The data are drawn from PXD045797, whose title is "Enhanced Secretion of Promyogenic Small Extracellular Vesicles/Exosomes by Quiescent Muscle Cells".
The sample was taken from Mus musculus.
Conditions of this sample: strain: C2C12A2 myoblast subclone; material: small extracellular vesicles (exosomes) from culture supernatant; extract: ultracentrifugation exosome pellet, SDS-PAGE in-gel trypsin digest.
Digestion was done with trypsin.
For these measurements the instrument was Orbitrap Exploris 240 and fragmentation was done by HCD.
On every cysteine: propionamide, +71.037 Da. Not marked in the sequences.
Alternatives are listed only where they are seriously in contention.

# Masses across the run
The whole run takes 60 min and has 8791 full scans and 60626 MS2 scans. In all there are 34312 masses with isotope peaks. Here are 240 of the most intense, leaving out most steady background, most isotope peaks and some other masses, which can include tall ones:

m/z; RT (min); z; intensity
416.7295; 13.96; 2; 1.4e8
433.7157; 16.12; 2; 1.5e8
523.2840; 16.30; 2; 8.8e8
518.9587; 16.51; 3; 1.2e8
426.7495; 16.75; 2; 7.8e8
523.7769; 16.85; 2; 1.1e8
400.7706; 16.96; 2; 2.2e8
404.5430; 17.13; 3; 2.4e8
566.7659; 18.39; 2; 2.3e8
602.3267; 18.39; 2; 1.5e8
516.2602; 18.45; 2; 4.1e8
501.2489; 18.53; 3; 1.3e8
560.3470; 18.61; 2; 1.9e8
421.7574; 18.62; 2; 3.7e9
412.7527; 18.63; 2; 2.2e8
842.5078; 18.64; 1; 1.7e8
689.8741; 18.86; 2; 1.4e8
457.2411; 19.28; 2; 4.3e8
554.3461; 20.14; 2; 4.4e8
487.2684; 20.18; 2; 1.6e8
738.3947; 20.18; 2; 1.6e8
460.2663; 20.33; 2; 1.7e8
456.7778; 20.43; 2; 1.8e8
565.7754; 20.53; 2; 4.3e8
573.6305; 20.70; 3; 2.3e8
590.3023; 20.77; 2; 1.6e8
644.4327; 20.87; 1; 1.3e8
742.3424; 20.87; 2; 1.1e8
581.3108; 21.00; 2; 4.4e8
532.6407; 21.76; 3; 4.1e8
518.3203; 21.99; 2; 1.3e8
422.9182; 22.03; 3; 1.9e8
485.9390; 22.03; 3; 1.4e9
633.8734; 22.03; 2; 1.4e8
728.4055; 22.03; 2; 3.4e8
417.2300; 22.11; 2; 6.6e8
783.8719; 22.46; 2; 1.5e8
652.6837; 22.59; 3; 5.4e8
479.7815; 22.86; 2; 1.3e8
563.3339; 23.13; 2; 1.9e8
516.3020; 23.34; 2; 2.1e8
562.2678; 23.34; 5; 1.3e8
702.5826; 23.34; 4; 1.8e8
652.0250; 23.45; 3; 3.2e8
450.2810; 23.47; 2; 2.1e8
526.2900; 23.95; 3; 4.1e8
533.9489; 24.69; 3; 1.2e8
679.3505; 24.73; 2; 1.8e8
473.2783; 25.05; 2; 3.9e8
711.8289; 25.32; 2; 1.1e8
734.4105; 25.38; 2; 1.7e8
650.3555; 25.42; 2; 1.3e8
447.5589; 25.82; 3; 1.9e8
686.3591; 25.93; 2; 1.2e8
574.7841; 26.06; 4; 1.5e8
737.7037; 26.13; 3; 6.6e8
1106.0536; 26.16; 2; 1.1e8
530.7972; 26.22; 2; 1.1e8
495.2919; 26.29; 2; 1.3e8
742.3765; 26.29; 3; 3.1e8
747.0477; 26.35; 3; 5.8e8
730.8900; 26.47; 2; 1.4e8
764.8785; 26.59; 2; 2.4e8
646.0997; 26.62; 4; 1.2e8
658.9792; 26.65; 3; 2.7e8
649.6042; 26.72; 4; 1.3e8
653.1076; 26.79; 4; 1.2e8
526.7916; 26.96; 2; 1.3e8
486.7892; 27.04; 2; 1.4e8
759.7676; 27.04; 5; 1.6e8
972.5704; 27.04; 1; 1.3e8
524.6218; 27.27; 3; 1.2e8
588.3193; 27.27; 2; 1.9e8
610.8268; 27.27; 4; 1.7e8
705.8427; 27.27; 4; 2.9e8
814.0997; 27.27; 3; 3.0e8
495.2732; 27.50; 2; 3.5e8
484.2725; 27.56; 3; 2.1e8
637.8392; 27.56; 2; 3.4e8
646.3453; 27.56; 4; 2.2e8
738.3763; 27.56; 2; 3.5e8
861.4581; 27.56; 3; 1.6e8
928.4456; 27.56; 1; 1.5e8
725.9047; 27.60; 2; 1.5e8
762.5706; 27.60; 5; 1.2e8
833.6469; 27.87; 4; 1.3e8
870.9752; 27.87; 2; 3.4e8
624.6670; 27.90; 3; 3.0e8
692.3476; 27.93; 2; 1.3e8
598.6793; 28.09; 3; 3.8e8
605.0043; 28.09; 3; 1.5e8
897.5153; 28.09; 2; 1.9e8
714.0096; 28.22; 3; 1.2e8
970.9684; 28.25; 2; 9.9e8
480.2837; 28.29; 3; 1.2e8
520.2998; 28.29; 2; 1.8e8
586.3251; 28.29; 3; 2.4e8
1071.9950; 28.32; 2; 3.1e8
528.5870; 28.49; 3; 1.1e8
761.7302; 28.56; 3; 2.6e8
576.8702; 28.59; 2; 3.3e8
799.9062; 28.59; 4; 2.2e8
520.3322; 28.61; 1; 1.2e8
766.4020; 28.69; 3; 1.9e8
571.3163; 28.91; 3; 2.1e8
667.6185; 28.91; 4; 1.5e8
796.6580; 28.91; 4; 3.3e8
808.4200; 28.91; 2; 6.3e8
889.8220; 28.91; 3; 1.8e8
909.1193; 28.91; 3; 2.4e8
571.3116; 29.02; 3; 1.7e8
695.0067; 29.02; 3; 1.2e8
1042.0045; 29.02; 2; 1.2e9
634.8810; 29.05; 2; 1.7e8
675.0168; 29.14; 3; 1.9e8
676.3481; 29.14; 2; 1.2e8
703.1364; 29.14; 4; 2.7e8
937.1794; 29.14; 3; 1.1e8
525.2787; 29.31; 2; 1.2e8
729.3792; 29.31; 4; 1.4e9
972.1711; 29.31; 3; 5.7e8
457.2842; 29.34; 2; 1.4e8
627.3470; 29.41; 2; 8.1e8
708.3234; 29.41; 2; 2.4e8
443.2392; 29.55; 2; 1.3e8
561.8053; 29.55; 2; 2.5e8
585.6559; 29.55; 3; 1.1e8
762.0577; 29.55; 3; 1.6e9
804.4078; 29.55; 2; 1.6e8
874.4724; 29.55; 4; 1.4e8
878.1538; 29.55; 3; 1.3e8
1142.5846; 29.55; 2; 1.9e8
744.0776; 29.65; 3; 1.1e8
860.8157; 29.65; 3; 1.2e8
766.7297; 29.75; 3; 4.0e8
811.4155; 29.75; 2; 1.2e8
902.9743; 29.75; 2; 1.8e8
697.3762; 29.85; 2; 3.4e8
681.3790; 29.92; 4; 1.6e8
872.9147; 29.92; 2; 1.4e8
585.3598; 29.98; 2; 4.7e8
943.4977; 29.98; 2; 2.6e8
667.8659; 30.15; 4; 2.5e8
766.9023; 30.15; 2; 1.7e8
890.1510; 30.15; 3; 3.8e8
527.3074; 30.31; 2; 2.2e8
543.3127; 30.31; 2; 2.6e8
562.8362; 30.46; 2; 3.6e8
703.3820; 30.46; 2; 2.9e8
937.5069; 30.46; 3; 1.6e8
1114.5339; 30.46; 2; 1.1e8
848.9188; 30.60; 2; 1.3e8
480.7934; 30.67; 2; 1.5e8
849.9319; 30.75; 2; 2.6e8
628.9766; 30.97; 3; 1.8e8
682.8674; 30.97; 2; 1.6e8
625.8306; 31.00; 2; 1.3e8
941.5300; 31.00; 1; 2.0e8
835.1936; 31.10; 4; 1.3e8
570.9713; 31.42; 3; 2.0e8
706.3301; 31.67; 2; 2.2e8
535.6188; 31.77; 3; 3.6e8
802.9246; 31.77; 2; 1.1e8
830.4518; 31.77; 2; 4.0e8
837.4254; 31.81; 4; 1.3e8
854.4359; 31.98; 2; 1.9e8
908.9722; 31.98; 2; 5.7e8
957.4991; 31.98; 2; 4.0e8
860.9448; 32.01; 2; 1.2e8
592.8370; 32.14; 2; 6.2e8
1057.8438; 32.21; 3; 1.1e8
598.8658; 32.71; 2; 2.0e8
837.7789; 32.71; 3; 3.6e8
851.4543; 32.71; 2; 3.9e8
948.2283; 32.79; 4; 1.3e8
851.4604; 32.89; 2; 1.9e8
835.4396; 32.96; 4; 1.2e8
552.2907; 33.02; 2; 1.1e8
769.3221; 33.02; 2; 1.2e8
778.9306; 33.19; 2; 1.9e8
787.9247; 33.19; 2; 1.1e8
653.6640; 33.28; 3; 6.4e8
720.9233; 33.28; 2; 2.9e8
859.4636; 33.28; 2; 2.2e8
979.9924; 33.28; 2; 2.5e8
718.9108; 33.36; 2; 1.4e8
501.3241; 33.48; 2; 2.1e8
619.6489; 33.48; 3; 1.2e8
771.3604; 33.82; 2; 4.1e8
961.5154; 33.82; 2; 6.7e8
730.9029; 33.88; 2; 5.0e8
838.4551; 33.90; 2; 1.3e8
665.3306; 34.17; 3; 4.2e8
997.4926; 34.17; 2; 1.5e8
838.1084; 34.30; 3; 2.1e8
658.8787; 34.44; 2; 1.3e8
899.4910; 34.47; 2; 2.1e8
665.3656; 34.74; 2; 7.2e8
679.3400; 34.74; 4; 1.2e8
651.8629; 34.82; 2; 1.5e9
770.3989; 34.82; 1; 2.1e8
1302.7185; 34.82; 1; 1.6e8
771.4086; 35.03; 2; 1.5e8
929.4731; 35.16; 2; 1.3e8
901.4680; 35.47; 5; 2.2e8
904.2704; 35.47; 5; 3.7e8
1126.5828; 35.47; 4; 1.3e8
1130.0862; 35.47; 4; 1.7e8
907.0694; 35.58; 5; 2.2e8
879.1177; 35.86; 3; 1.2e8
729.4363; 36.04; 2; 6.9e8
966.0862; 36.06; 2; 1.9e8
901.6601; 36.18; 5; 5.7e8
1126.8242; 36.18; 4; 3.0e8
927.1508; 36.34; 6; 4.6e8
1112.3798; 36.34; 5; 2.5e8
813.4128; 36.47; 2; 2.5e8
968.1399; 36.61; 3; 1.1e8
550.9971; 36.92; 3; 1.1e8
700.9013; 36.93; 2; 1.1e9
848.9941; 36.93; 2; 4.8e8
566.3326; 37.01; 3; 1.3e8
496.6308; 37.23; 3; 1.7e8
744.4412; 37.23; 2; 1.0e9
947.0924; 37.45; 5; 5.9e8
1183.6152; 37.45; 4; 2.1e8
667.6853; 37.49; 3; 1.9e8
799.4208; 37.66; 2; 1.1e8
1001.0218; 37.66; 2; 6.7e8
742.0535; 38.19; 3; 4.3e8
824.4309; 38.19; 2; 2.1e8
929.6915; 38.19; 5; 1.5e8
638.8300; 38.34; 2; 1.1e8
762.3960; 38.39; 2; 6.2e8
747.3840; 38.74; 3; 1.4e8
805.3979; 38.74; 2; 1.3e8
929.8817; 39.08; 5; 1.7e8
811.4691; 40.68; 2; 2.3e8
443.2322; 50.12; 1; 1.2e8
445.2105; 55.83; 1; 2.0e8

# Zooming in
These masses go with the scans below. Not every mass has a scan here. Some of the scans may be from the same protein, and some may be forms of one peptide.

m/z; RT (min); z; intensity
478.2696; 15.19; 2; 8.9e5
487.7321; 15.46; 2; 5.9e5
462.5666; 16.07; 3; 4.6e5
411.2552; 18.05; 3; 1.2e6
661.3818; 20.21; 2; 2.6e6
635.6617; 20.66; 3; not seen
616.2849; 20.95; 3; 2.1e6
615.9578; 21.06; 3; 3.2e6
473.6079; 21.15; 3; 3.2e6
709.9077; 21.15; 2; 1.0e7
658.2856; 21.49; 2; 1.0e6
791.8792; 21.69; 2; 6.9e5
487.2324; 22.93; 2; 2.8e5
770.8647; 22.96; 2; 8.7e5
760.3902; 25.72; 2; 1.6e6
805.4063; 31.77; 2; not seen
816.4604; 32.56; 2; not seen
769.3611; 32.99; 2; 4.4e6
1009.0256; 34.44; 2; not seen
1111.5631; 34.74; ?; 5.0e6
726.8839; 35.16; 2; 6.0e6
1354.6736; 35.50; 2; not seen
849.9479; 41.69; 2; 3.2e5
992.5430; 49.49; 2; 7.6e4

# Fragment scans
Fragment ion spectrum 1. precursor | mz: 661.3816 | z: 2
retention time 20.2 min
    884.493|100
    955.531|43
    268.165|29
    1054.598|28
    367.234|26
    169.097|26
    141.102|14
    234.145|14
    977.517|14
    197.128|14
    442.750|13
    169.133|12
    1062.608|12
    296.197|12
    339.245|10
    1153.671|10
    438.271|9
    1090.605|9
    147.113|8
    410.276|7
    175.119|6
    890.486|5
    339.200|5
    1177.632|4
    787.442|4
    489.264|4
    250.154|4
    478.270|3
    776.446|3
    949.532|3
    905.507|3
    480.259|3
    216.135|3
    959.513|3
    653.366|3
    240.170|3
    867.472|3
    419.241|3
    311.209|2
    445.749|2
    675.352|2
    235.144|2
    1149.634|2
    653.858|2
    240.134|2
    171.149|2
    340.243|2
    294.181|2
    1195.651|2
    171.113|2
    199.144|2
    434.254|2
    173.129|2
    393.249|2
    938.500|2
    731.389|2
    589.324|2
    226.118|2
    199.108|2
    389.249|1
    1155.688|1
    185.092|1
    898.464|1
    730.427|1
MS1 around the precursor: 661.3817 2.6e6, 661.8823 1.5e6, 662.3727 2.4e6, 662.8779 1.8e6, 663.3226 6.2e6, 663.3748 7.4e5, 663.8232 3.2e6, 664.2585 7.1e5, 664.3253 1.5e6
Top candidate: APVVAPGNQVTLR [99%]
Peak annotations: a2 (141.102) | b2 (169.097) | int. PV-CO (169.133) | int. VA (171.113) | int. VV-CO (171.149) | y1 (175.119) | int. PV (197.128) | int. VV (199.144) | int. APG (226.118) | a3 (240.170) | b3-H2O (250.154) | b3 (268.165) | int. PVV (296.197) | b4 (367.234) | y3 (389.249) | a5 (410.276) | b5 (438.271) | y8^2 (442.750) | y9^2 (478.270) | y7 (787.442) | y8-NH3 (867.472) | y8 (884.493) | y9-NH3 (938.500) | y9 (955.531) | y10 (1054.598) | y11 (1153.671)

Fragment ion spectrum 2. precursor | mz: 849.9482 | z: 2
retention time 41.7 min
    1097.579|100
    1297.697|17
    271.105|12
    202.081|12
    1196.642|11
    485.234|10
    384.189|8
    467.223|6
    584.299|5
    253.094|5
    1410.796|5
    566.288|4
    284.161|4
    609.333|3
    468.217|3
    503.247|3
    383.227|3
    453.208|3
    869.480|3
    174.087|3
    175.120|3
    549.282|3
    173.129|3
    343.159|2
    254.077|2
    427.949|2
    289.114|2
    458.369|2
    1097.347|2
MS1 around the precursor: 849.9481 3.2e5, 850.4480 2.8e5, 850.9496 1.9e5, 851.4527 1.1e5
Top candidate: NSSLTVPMFLSLFSR [99%]
Peak annotations: a2 (174.087) | y1 (175.120) | b2 (202.081) | b3-H2O (271.105) | b3 (289.114) | b4-H2O (384.189) | b5-H2O (485.234) | b5 (503.247) | b6-H2O (584.299) | y5 (609.333) | y7 (869.480) | y9 (1097.579) | y10 (1196.642) | y11 (1297.697) | y12 (1410.796)

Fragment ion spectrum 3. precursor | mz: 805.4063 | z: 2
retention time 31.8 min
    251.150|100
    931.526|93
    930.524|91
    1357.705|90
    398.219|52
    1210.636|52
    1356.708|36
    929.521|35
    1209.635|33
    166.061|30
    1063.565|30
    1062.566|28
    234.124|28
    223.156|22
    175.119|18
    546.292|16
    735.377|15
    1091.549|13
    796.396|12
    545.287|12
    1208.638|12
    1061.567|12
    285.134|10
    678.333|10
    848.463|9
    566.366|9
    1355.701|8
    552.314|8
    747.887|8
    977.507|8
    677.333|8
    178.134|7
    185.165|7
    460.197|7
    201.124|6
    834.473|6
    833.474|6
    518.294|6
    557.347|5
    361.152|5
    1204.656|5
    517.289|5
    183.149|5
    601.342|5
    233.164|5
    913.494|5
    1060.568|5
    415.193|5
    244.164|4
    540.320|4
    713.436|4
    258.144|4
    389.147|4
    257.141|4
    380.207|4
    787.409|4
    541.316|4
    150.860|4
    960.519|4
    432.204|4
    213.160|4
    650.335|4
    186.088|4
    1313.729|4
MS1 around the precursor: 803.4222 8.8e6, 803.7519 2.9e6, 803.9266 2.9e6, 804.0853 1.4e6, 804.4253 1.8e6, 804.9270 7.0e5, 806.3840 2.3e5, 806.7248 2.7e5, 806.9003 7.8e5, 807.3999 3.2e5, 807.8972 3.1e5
Top candidate: QGGYLNELGAFGLDR [90%]
Peak annotations: y1 (175.119) | b2 (186.088) | b4-NH3 (389.147) | y7 (735.377) | precursor-H2O^2 (796.396) | y8 (848.463) | y9 (977.507) | y10 (1091.549)

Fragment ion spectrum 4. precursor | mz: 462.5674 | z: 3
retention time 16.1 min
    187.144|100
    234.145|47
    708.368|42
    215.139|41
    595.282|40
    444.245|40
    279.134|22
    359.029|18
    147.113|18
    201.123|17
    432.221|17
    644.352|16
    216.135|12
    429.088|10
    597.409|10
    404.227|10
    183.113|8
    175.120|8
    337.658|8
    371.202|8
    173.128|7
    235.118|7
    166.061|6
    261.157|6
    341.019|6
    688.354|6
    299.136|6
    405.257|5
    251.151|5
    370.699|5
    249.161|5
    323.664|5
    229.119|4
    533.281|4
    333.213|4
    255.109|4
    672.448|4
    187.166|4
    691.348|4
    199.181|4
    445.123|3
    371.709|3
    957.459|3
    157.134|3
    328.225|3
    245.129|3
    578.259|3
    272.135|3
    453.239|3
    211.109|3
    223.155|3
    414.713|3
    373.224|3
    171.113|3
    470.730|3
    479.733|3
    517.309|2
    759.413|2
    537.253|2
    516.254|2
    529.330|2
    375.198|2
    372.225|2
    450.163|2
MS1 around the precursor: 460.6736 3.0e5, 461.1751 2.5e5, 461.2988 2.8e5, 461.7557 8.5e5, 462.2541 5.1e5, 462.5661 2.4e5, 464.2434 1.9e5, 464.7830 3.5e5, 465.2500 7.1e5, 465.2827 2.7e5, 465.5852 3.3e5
Top candidate: EVTVECHIAGTR [90%]
Peak annotations: y1 (175.120) | a2 (201.123) | b2-H2O (211.109) | b2 (229.119) | y4 (404.227) | y7^2 (414.713) | y5 (517.309) | y8 (957.459)

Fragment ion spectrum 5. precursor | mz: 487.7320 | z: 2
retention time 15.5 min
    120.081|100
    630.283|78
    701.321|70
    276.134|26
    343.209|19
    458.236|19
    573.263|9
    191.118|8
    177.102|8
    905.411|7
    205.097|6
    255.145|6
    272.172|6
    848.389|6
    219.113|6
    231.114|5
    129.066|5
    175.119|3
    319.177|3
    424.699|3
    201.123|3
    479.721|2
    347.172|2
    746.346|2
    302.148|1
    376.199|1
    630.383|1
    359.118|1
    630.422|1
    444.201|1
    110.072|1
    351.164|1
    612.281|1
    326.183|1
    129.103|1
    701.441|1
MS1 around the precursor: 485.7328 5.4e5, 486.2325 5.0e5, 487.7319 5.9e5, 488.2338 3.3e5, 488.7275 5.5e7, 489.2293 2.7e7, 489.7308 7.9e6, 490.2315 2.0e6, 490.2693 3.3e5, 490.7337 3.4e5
Top candidate: SLDEADAPR picked at isotope +1 [85%]; or none of these [15%]
Peak annotations: y1 (175.119) | b2 (201.123) | y2-NH3 (255.145) | y2 (272.172) | y3-NH3 (326.183) | y3 (343.209) | y4 (458.236)

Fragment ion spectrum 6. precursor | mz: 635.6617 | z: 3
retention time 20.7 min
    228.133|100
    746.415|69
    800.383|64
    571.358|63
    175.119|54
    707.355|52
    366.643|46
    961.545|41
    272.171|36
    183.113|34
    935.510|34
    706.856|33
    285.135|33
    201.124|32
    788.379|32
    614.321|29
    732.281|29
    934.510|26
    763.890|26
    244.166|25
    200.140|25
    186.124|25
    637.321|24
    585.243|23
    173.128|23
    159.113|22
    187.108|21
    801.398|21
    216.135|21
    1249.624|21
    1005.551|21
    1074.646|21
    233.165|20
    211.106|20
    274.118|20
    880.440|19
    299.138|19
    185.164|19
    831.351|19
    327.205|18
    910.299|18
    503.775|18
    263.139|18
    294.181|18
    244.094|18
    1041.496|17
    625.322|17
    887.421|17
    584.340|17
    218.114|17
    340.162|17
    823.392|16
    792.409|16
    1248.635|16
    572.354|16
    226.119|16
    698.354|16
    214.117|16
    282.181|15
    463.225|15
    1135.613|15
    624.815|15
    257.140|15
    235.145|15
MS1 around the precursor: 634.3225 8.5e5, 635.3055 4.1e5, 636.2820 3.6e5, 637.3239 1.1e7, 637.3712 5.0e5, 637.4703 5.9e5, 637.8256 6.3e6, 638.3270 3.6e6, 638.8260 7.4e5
Top candidate: HFGENM(ox)VISKPQNLFK [90%]
Peak annotations: a2 (257.140) | b2 (285.135) | y2 (294.181) | b6^2 (366.643) | b5 (585.243) | b6 (732.281) | y6 (746.415) | b7 (831.351) | y8 (961.545) | y9 (1074.646)
Probably mixed in: INVYYNEATGNKYVPR/3 at m/z 634.32, with y1 (175.119) | b2 (228.133) | y2 (272.171) | b3 (327.205) | y8 (934.510) | y9 (1005.551) | y11 (1248.635)

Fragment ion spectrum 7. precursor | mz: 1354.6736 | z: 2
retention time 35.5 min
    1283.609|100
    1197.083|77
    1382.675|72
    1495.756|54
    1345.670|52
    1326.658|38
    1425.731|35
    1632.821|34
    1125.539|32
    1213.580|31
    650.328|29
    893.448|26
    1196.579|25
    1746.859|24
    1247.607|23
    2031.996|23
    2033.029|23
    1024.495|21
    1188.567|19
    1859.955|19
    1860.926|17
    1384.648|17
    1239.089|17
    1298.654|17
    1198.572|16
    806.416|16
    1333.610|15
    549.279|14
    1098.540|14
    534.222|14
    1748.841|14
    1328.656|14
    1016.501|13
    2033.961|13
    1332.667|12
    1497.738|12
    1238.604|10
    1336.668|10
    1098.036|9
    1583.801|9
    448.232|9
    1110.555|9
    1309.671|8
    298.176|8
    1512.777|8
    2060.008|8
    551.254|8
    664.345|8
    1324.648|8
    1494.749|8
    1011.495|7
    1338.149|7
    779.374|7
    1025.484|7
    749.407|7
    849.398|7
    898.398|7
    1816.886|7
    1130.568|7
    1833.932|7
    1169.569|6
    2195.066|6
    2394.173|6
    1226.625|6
Top candidate: LTTPTYGDLNHWVSATMSGVTTSLR [40%]; or none of these [60%]
Peak annotations: b3-H2O (298.176) | int. PTYGD (534.222) | b8 (849.398) | y19^2 (1016.501) | y20^2 (1098.036) | y20^2+i (1098.540) | y22-NH3^2 (1188.567) | y22^2 (1197.083) | b11 (1213.580) | y23-H2O^2 (1238.604) | y23-NH3^2 (1239.089) | y23^2 (1247.607) | y13 (1309.671) | precursor-H2O^2 (1345.670) | y14 (1495.756) | y15 (1632.821) | y16 (1746.859) | y17 (1859.955) | y19 (2031.996) | y20 (2195.066)

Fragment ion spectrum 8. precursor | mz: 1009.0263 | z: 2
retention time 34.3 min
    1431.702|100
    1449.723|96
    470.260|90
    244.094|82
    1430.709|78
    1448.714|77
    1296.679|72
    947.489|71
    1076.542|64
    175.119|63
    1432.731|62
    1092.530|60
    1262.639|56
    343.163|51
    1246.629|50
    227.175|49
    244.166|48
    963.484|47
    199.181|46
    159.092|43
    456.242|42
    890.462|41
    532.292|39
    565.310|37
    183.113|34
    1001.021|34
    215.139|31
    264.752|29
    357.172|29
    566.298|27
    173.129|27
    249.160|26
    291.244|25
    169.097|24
Top candidate: no confident match

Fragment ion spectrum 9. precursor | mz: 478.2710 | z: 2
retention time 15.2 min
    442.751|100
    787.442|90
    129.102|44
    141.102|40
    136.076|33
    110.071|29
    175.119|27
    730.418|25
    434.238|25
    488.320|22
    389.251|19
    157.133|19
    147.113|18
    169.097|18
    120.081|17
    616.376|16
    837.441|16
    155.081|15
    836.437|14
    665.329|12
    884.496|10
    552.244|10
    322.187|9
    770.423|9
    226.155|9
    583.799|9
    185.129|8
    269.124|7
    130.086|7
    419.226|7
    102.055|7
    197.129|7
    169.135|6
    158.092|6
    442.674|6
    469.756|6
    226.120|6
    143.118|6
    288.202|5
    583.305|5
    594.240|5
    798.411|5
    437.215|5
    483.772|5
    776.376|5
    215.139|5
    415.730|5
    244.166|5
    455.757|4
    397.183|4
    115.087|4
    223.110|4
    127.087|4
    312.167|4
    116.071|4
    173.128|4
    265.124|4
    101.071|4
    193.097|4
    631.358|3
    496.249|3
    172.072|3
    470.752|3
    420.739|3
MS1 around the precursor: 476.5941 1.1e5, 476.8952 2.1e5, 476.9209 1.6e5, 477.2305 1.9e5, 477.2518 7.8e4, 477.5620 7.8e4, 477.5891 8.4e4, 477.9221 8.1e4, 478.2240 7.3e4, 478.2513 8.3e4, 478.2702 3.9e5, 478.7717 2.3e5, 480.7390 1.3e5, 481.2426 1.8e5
Compared with scan 1, the neutral mass is about 366.22 Da lighter. Recurring here: scan 1's b2, y1, y3, y7, y8 and y8^2.
Top candidate: APGNQVTLR [99%]
Peak annotations: immonium Q (101.071) | int. PG-CO (127.087) | a2 (141.102) | int. PG (155.081) | y1-NH3 (158.092) | b2 (169.097) | int. GN (172.072) | y1 (175.119) | int. TL-H2O (197.129) | int. TL (215.139) | b3 (226.120) | int. PGN (269.124) | y2 (288.202) | y3 (389.251) | int. PGNQ (397.183) | y8-NH3^2 (434.238) | y8^2 (442.751) | precursor-NH3^2 (469.756) | y4 (488.320) | int. PGNQV (496.249) | y5 (616.376) | y6 (730.418) | y7-NH3 (770.423) | y7 (787.442) | y8 (884.496)

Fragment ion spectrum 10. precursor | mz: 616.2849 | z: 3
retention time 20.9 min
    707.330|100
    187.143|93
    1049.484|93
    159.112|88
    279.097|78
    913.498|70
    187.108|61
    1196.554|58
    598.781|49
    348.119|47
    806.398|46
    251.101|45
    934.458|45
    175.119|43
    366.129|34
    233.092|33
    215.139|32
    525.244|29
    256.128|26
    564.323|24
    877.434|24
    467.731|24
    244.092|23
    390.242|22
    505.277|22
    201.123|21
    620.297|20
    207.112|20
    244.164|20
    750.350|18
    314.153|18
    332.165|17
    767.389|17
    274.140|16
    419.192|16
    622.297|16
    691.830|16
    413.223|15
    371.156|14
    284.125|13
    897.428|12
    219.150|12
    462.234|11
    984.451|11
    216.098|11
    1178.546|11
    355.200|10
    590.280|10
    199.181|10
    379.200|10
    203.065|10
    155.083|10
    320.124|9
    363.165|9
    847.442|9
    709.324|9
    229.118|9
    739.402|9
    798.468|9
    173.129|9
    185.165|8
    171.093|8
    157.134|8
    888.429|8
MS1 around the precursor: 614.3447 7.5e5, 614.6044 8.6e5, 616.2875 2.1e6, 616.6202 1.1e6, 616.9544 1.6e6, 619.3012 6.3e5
Top candidate: YDSVSVFN(deam)GAVSDDSKR [99%]
Peak annotations: int. SV-CO (159.112) | y1 (175.119) | int. SV (187.108) | int. DS (203.065) | int. N(deam)GA (244.092) | a2 (251.101) | int. SVS-H2O (256.128) | int. SVS (274.140) | b2 (279.097) | int. FN(deam)G (320.124) | b3-H2O (348.119) | b3 (366.129) | y3 (390.242) | int. VFN(deam)G (419.192) | y9^2 (467.731) | y4 (505.277) | y10^2 (525.244) | y11^2 (598.781) | y5 (620.297) | y13^2 (691.830) | y6 (707.330) | y7 (806.398) | y8 (877.434) | y9 (934.458) | y10 (1049.484) | y11-H2O (1178.546) | y11 (1196.554)

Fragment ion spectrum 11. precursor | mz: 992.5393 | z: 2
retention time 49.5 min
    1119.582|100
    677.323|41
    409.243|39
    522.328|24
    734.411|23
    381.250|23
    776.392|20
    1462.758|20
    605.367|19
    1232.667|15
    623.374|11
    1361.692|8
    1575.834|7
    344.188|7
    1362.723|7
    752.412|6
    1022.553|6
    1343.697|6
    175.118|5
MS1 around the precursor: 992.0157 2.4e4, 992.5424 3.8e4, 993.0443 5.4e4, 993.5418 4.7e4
Top candidate: (pyro)-QLAILTELPFVVPFEER [99%]
Peak annotations: y1 (175.118) | a4 (381.250) | b4 (409.243) | b5 (522.328) | b6-H2O (605.367) | b6 (623.374) | y5 (677.323) | b7-H2O (734.411) | b7 (752.412) | y6 (776.392) | y9 (1119.582) | y10 (1232.667) | y11-H2O (1343.697) | y11 (1361.692) | y12 (1462.758) | y13 (1575.834)

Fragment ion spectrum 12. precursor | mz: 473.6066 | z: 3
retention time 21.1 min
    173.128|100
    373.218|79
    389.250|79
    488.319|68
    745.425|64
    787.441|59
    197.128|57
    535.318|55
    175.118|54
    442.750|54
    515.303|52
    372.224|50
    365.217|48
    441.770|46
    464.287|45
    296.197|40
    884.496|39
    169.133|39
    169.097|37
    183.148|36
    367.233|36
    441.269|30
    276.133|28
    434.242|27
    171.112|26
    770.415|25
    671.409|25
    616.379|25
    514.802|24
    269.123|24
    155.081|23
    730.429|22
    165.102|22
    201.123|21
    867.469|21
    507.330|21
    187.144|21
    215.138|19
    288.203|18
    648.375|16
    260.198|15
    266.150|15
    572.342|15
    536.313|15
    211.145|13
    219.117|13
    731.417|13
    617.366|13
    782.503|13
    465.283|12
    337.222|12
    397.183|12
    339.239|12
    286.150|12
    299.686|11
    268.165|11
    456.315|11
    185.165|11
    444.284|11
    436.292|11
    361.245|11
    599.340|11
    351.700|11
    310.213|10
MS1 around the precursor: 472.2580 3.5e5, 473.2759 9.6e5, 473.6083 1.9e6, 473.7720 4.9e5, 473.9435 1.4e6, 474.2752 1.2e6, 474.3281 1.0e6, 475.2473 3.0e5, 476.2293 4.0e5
Compared with scan 1, the neutral mass is about 97.05 Da heavier. The peaks in common include scan 1's y1, y3, y7, y8 and y8^2. Moved by the same mass: that scan's b2 to 266.150 (b3 here), b3 to 365.217 (b4 here), b4 to 464.287 (b5 here), b5 to 535.318 (b6 here).
Top candidate: PAPVVAPGNQVTLR [99%]
Peak annotations: int. PG (155.081) | b2 (169.097) | int. PV-CO (169.133) | int. VA (171.112) | int. VT-CO (173.128) | y1 (175.118) | int. TL-CO (187.144) | int. PV (197.128) | int. VT (201.123) | int. TL (215.138) | b3 (266.150) | int. APV (268.165) | int. PGN (269.123) | y2 (288.203) | int. PVV (296.197) | y5-H2O^2 (299.686) | a4 (337.222) | b4 (365.217) | int. APVV (367.233) | y3-NH3 (372.224) | y3 (389.250) | int. PGNQ (397.183) | y8-NH3^2 (434.242) | a5 (436.292) | y8^2 (442.750) | b5 (464.287) | y4 (488.319) | a6 (507.330) | b6 (535.318) | y5 (616.379) | y7-NH3 (770.415) | y7 (787.441) | y8-NH3 (867.469) | y8 (884.496)

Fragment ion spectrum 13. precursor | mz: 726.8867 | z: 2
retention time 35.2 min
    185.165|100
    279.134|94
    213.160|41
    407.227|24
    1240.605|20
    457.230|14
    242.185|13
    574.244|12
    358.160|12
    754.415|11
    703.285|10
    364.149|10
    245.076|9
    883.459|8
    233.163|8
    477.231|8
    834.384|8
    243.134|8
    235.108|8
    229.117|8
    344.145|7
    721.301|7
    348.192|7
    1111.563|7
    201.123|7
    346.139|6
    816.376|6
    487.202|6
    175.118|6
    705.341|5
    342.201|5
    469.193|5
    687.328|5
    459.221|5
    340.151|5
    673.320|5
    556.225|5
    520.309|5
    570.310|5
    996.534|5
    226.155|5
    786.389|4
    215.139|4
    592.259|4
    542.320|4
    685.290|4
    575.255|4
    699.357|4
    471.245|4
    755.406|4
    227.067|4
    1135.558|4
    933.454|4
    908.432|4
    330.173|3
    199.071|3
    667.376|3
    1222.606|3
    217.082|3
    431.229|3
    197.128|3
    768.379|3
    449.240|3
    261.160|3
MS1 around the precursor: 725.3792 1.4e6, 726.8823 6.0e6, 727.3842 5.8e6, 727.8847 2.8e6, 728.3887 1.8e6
Top candidate: LVEDLESFLKPY [99%]
Peak annotations: a2 (185.165) | int. ES-H2O (199.071) | int. VE-CO (201.123) | b2 (213.160) | int. LE-CO (215.139) | int. ES (217.082) | int. KP (226.155) | int. ED-H2O (227.067) | int. VE (229.117) | int. FL-CO (233.163) | int. SF (235.108) | int. LK (242.185) | int. LE (243.134) | int. ED (245.076) | int. FL (261.160) | y2 (279.134) | int. EDL-H2O (340.151) | b3 (342.201) | int. VED (344.145) | int. ESF-H2O (346.139) | int. SFL (348.192) | int. EDL (358.160) | int. ESF (364.149) | y3 (407.227) | b4 (457.230) | int. LESF (477.231) | int. EDLE (487.202) | y4 (520.309) | a5 (542.320) | b5 (570.310) | y5 (667.376) | b6 (699.357) | y6 (754.415) | b7-H2O (768.379) | b7 (786.389) | y7 (883.459) | b8 (933.454) | y8 (996.534) | y9 (1111.563) | y10-H2O (1222.606) | y10 (1240.605)

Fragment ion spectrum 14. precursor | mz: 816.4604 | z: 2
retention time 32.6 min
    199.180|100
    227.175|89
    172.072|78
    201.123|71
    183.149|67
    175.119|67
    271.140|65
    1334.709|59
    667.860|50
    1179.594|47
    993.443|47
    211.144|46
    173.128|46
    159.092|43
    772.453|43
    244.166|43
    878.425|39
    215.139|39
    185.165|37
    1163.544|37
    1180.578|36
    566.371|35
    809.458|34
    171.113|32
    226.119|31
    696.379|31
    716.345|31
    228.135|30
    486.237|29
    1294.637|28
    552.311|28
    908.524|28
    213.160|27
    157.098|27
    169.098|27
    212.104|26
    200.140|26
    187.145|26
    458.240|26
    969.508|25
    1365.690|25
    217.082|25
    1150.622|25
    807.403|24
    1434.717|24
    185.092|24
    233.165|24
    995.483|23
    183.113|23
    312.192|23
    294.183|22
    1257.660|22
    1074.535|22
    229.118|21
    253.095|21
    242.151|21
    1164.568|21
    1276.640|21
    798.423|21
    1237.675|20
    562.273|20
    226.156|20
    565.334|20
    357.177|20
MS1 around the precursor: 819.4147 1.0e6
Top candidate: IIAPSNQVIMLTFGK [99%]
Peak annotations: a2 (199.180) | b2 (227.175) | y5 (565.334) | y12^2 (667.860) | y6 (696.379) | y7 (809.458) | y8 (908.524) | y10 (1150.622) | y11 (1237.675) | y12 (1334.709)

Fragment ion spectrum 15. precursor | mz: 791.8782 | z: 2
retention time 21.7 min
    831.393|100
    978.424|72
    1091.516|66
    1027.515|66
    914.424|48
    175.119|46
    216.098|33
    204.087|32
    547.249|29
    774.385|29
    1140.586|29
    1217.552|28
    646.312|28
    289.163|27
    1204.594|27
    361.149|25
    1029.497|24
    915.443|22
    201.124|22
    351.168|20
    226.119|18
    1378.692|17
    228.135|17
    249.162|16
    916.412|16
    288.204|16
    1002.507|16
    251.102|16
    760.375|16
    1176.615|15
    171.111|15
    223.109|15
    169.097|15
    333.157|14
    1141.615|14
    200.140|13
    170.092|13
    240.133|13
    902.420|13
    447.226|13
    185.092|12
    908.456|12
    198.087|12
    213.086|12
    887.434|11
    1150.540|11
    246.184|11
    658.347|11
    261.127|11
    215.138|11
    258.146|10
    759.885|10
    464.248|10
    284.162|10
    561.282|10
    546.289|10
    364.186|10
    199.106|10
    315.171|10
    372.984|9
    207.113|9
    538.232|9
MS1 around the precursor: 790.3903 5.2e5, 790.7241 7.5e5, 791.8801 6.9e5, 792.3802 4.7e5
Top candidate: GASYLLM(ox)GQVEENR [99%]
Peak annotations: y1 (175.119) | b3-H2O (198.087) | b3 (216.098) | y2 (289.163) | b4-H2O (361.149) | int. SYL (364.186) | y4 (547.249) | y5 (646.312) | precursor-CH4SO^2 (759.885) | y6 (774.385) | y7 (831.393) | y8 (978.424) | y9-CH4SO (1027.515) | y9 (1091.516) | y10 (1204.594)

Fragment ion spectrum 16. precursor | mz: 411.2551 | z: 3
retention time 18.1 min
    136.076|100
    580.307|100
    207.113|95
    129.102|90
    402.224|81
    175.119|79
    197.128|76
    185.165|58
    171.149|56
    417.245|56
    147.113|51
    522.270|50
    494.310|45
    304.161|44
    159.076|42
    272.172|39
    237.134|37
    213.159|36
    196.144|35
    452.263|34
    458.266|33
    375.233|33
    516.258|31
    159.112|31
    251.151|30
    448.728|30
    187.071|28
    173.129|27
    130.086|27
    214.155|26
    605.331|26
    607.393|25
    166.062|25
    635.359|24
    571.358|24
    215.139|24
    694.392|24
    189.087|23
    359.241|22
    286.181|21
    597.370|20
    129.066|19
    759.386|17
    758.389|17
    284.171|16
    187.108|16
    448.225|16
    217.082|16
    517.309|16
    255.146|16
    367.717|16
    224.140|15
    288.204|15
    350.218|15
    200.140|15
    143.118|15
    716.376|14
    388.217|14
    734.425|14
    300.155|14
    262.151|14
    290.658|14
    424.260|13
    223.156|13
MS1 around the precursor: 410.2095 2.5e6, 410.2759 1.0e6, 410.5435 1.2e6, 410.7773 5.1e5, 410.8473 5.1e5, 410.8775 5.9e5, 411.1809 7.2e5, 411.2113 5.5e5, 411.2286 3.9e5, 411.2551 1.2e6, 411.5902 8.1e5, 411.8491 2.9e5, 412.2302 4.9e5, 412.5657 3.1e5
Top candidate: VVSVLHHLSIK [90%]
Peak annotations: y1-H2O (129.102) | y1-NH3 (130.086) | y1 (147.113) | a2 (171.149) | y6^2 (367.717) | y7^2 (424.260) | y9^2 (517.309) | y5 (597.370) | y6 (734.425)

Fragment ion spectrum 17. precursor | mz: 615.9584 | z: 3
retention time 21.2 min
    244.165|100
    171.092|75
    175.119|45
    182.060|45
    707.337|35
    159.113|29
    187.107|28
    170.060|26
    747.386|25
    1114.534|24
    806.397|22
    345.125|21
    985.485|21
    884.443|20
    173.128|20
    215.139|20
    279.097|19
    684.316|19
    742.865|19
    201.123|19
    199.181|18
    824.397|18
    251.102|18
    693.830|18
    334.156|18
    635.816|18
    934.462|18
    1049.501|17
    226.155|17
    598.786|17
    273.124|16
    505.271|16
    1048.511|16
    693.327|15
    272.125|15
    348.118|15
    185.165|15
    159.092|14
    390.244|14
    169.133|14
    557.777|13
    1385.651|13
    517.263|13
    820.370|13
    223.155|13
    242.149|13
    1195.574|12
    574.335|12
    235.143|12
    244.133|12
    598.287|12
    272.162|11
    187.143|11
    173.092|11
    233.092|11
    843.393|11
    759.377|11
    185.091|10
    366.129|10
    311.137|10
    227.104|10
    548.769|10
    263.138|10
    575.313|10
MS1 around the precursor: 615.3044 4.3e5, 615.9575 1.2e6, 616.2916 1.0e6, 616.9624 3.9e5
Compared with scan 10, this peptide measures about 0.98 Da lighter. The peaks in common include that scan's b2, b3, y1, y3, y4, y6, y7 and y9. Shifted by that mass, divided by the ion's charge: scan 10's y10 to 1048.511, y11 to 1195.574, y11^2 to 598.287.
Top candidate: YDSVSVFNGAVSDDSKR [99%]
Peak annotations: y1 (175.119) | y4-H2O^2 (244.133) | a2 (251.102) | b2 (279.097) | b3-H2O (348.118) | b3 (366.129) | y3 (390.244) | y4 (505.271) | y11^2 (598.287) | y11^2+i (598.786) | y6 (707.337) | y7 (806.397) | y9 (934.462) | y10 (1048.511) | y11 (1195.574)

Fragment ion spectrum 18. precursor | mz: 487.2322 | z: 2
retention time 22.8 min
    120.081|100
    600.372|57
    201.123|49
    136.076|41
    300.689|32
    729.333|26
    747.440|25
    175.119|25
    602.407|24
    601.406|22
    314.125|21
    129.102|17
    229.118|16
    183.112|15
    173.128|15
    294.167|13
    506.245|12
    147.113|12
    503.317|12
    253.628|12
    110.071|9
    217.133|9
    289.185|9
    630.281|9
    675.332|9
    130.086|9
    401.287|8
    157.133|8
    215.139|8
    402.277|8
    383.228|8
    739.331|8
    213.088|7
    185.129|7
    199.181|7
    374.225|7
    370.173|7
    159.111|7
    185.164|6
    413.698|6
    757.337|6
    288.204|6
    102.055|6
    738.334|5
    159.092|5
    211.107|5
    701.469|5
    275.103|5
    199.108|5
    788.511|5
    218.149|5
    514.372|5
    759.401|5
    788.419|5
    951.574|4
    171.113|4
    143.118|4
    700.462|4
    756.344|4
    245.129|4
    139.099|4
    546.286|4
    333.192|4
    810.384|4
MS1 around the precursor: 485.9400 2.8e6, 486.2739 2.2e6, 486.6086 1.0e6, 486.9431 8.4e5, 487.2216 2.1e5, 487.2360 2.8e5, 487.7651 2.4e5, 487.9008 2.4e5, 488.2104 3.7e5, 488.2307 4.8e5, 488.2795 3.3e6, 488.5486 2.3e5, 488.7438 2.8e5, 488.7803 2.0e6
Top candidate: SLDEADAPR [85%]; or none of these [15%]
Peak annotations: immonium E (102.055) | a2 (173.128) | y1 (175.119) | b2-H2O (183.112) | b2 (201.123)
Probably mixed in: RHPDYSVSLLLR/3 at m/z 485.94, with y2 (288.204) | b2 (294.167) | y3 (401.287) | b4 (506.245) | y4 (514.372) | y5 (601.406) | b6 (756.344)

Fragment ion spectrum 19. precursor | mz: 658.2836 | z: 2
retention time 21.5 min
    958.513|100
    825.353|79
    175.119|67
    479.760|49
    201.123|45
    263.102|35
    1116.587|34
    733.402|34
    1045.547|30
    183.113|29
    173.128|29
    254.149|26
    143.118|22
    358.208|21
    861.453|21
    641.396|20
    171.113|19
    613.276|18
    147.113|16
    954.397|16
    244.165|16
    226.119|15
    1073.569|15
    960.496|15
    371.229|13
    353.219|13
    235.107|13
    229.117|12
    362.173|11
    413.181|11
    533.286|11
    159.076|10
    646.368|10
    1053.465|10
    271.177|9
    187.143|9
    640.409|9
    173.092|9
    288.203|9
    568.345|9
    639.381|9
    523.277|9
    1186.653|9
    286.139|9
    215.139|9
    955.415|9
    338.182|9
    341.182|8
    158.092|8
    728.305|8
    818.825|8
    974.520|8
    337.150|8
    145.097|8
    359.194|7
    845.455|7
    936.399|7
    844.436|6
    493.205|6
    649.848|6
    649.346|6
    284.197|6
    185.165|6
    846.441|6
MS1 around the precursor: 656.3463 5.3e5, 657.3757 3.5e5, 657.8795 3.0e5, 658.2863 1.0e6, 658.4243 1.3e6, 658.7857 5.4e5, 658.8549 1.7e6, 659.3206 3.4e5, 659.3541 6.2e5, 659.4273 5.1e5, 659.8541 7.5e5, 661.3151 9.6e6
Top candidate: FDVEPDTYCR [99%]
Peak annotations: y1-NH3 (158.092) | y1 (175.119) | a2 (235.107) | b2 (263.102) | b3 (362.173) | y6^2 (413.181) | y4 (613.276) | y5 (728.305) | y6 (825.353) | y7 (954.397) | y8 (1053.465)
Probably mixed in: VTASPQSLCALR/2 at m/z 658.85, with b2 (201.123) | y2 (288.203) | b4 (359.194) | y4 (533.286) | y5 (646.368) | y6 (733.402) | y8 (958.513) | y9 (1045.547) | y10 (1116.587)

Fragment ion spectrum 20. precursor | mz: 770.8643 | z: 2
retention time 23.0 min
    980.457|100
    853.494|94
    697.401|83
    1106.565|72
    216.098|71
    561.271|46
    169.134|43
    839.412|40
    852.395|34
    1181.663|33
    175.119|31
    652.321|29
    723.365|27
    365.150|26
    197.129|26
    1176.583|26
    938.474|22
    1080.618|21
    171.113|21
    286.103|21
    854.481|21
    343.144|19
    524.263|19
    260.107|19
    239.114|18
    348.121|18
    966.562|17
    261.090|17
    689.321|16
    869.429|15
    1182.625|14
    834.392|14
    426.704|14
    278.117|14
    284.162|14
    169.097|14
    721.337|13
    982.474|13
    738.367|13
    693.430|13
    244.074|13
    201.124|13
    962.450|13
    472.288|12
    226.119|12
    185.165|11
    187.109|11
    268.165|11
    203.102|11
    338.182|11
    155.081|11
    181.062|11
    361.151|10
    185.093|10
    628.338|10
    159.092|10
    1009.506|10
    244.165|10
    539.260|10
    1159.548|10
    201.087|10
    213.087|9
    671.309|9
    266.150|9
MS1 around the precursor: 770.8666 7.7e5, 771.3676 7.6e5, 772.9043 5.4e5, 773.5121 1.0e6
Top candidate: ESSMPAVTYTPAMR [90%]
Peak annotations: y1 (175.119) | b3-H2O (286.103) | y6-NH3 (721.337) | y6 (738.367) | y7 (839.412) | y8 (938.474) | y9 (1009.506) | y10 (1106.565)

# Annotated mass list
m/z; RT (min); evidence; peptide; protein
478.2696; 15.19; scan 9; APGNQVTLR; Pcolce
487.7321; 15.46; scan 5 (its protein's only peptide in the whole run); SLDEADAPR picked at isotope +1; Pcdha12 (rests on one peptide)
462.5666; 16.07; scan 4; EVTVECHIAGTR; Atp1b3
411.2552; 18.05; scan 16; VVSVLHHLSIK; Ppfibp1
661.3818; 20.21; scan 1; APVVAPGNQVTLR; Pcolce
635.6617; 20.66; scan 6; HFGENM(ox)VISKPQNLFK; Mybbp1a
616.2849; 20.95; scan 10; YDSVSVFN(deam)GAVSDDSKR; Pcolce
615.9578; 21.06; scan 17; YDSVSVFNGAVSDDSKR; Pcolce
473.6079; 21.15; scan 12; PAPVVAPGNQVTLR; Pcolce
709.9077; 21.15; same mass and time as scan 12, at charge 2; PAPVVAPGNQVTLR; Pcolce
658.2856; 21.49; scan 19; FDVEPDTYCR; Pcolce
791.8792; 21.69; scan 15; GASYLLM(ox)GQVEENR; Pcolce
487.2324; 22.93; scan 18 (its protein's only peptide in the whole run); SLDEADAPR; Pcdha12 (rests on one peptide)
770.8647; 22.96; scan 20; ESSMPAVTYTPAMR; Megf10
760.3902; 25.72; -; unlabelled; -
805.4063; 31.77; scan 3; QGGYLNELGAFGLDR; Megf10
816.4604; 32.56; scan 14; IIAPSNQVIMLTFGK; Pcolce
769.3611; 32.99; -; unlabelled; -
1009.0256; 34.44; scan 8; unlabelled; -
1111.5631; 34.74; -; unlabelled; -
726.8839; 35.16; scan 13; LVEDLESFLKPY; Atp1b3
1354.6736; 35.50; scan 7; LTTPTYGDLNHWVSATMSGVTTSLR (only a guess); -
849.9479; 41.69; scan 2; NSSLTVPMFLSLFSR; Mybbp1a
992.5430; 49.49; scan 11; (pyro)-QLAILTELPFVVPFEER; Ube3c

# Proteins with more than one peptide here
- Scans 1, 9, 10, 12, 14, 15, 17 and 19: 7 peptides of Procollagen C-endopeptidase enhancer 1 (Pcolce, Q61398). These scans cover residues 116-129, 189-230 and 418-431 of its 468 residues.
- Scans 2 and 6: 2 peptides of Myb-binding protein 1A (Mybbp1a, Q7TPV4). These scans cover residues 330-345 and 985-999 of its 1344 residues.
- Scans 3 and 20: 2 peptides of Multiple epidermal growth factor-like domains protein 10 (Megf10, Q6DIB5). These scans cover residues 887-900 and 986-1000 of its 1147 residues.
- Scans 4 and 13: 2 peptides of Sodium/potassium-transporting ATPase subunit beta-3 (Atp1b3, P97370). These scans cover residues 106-117 and 244-255 of its 278 residues.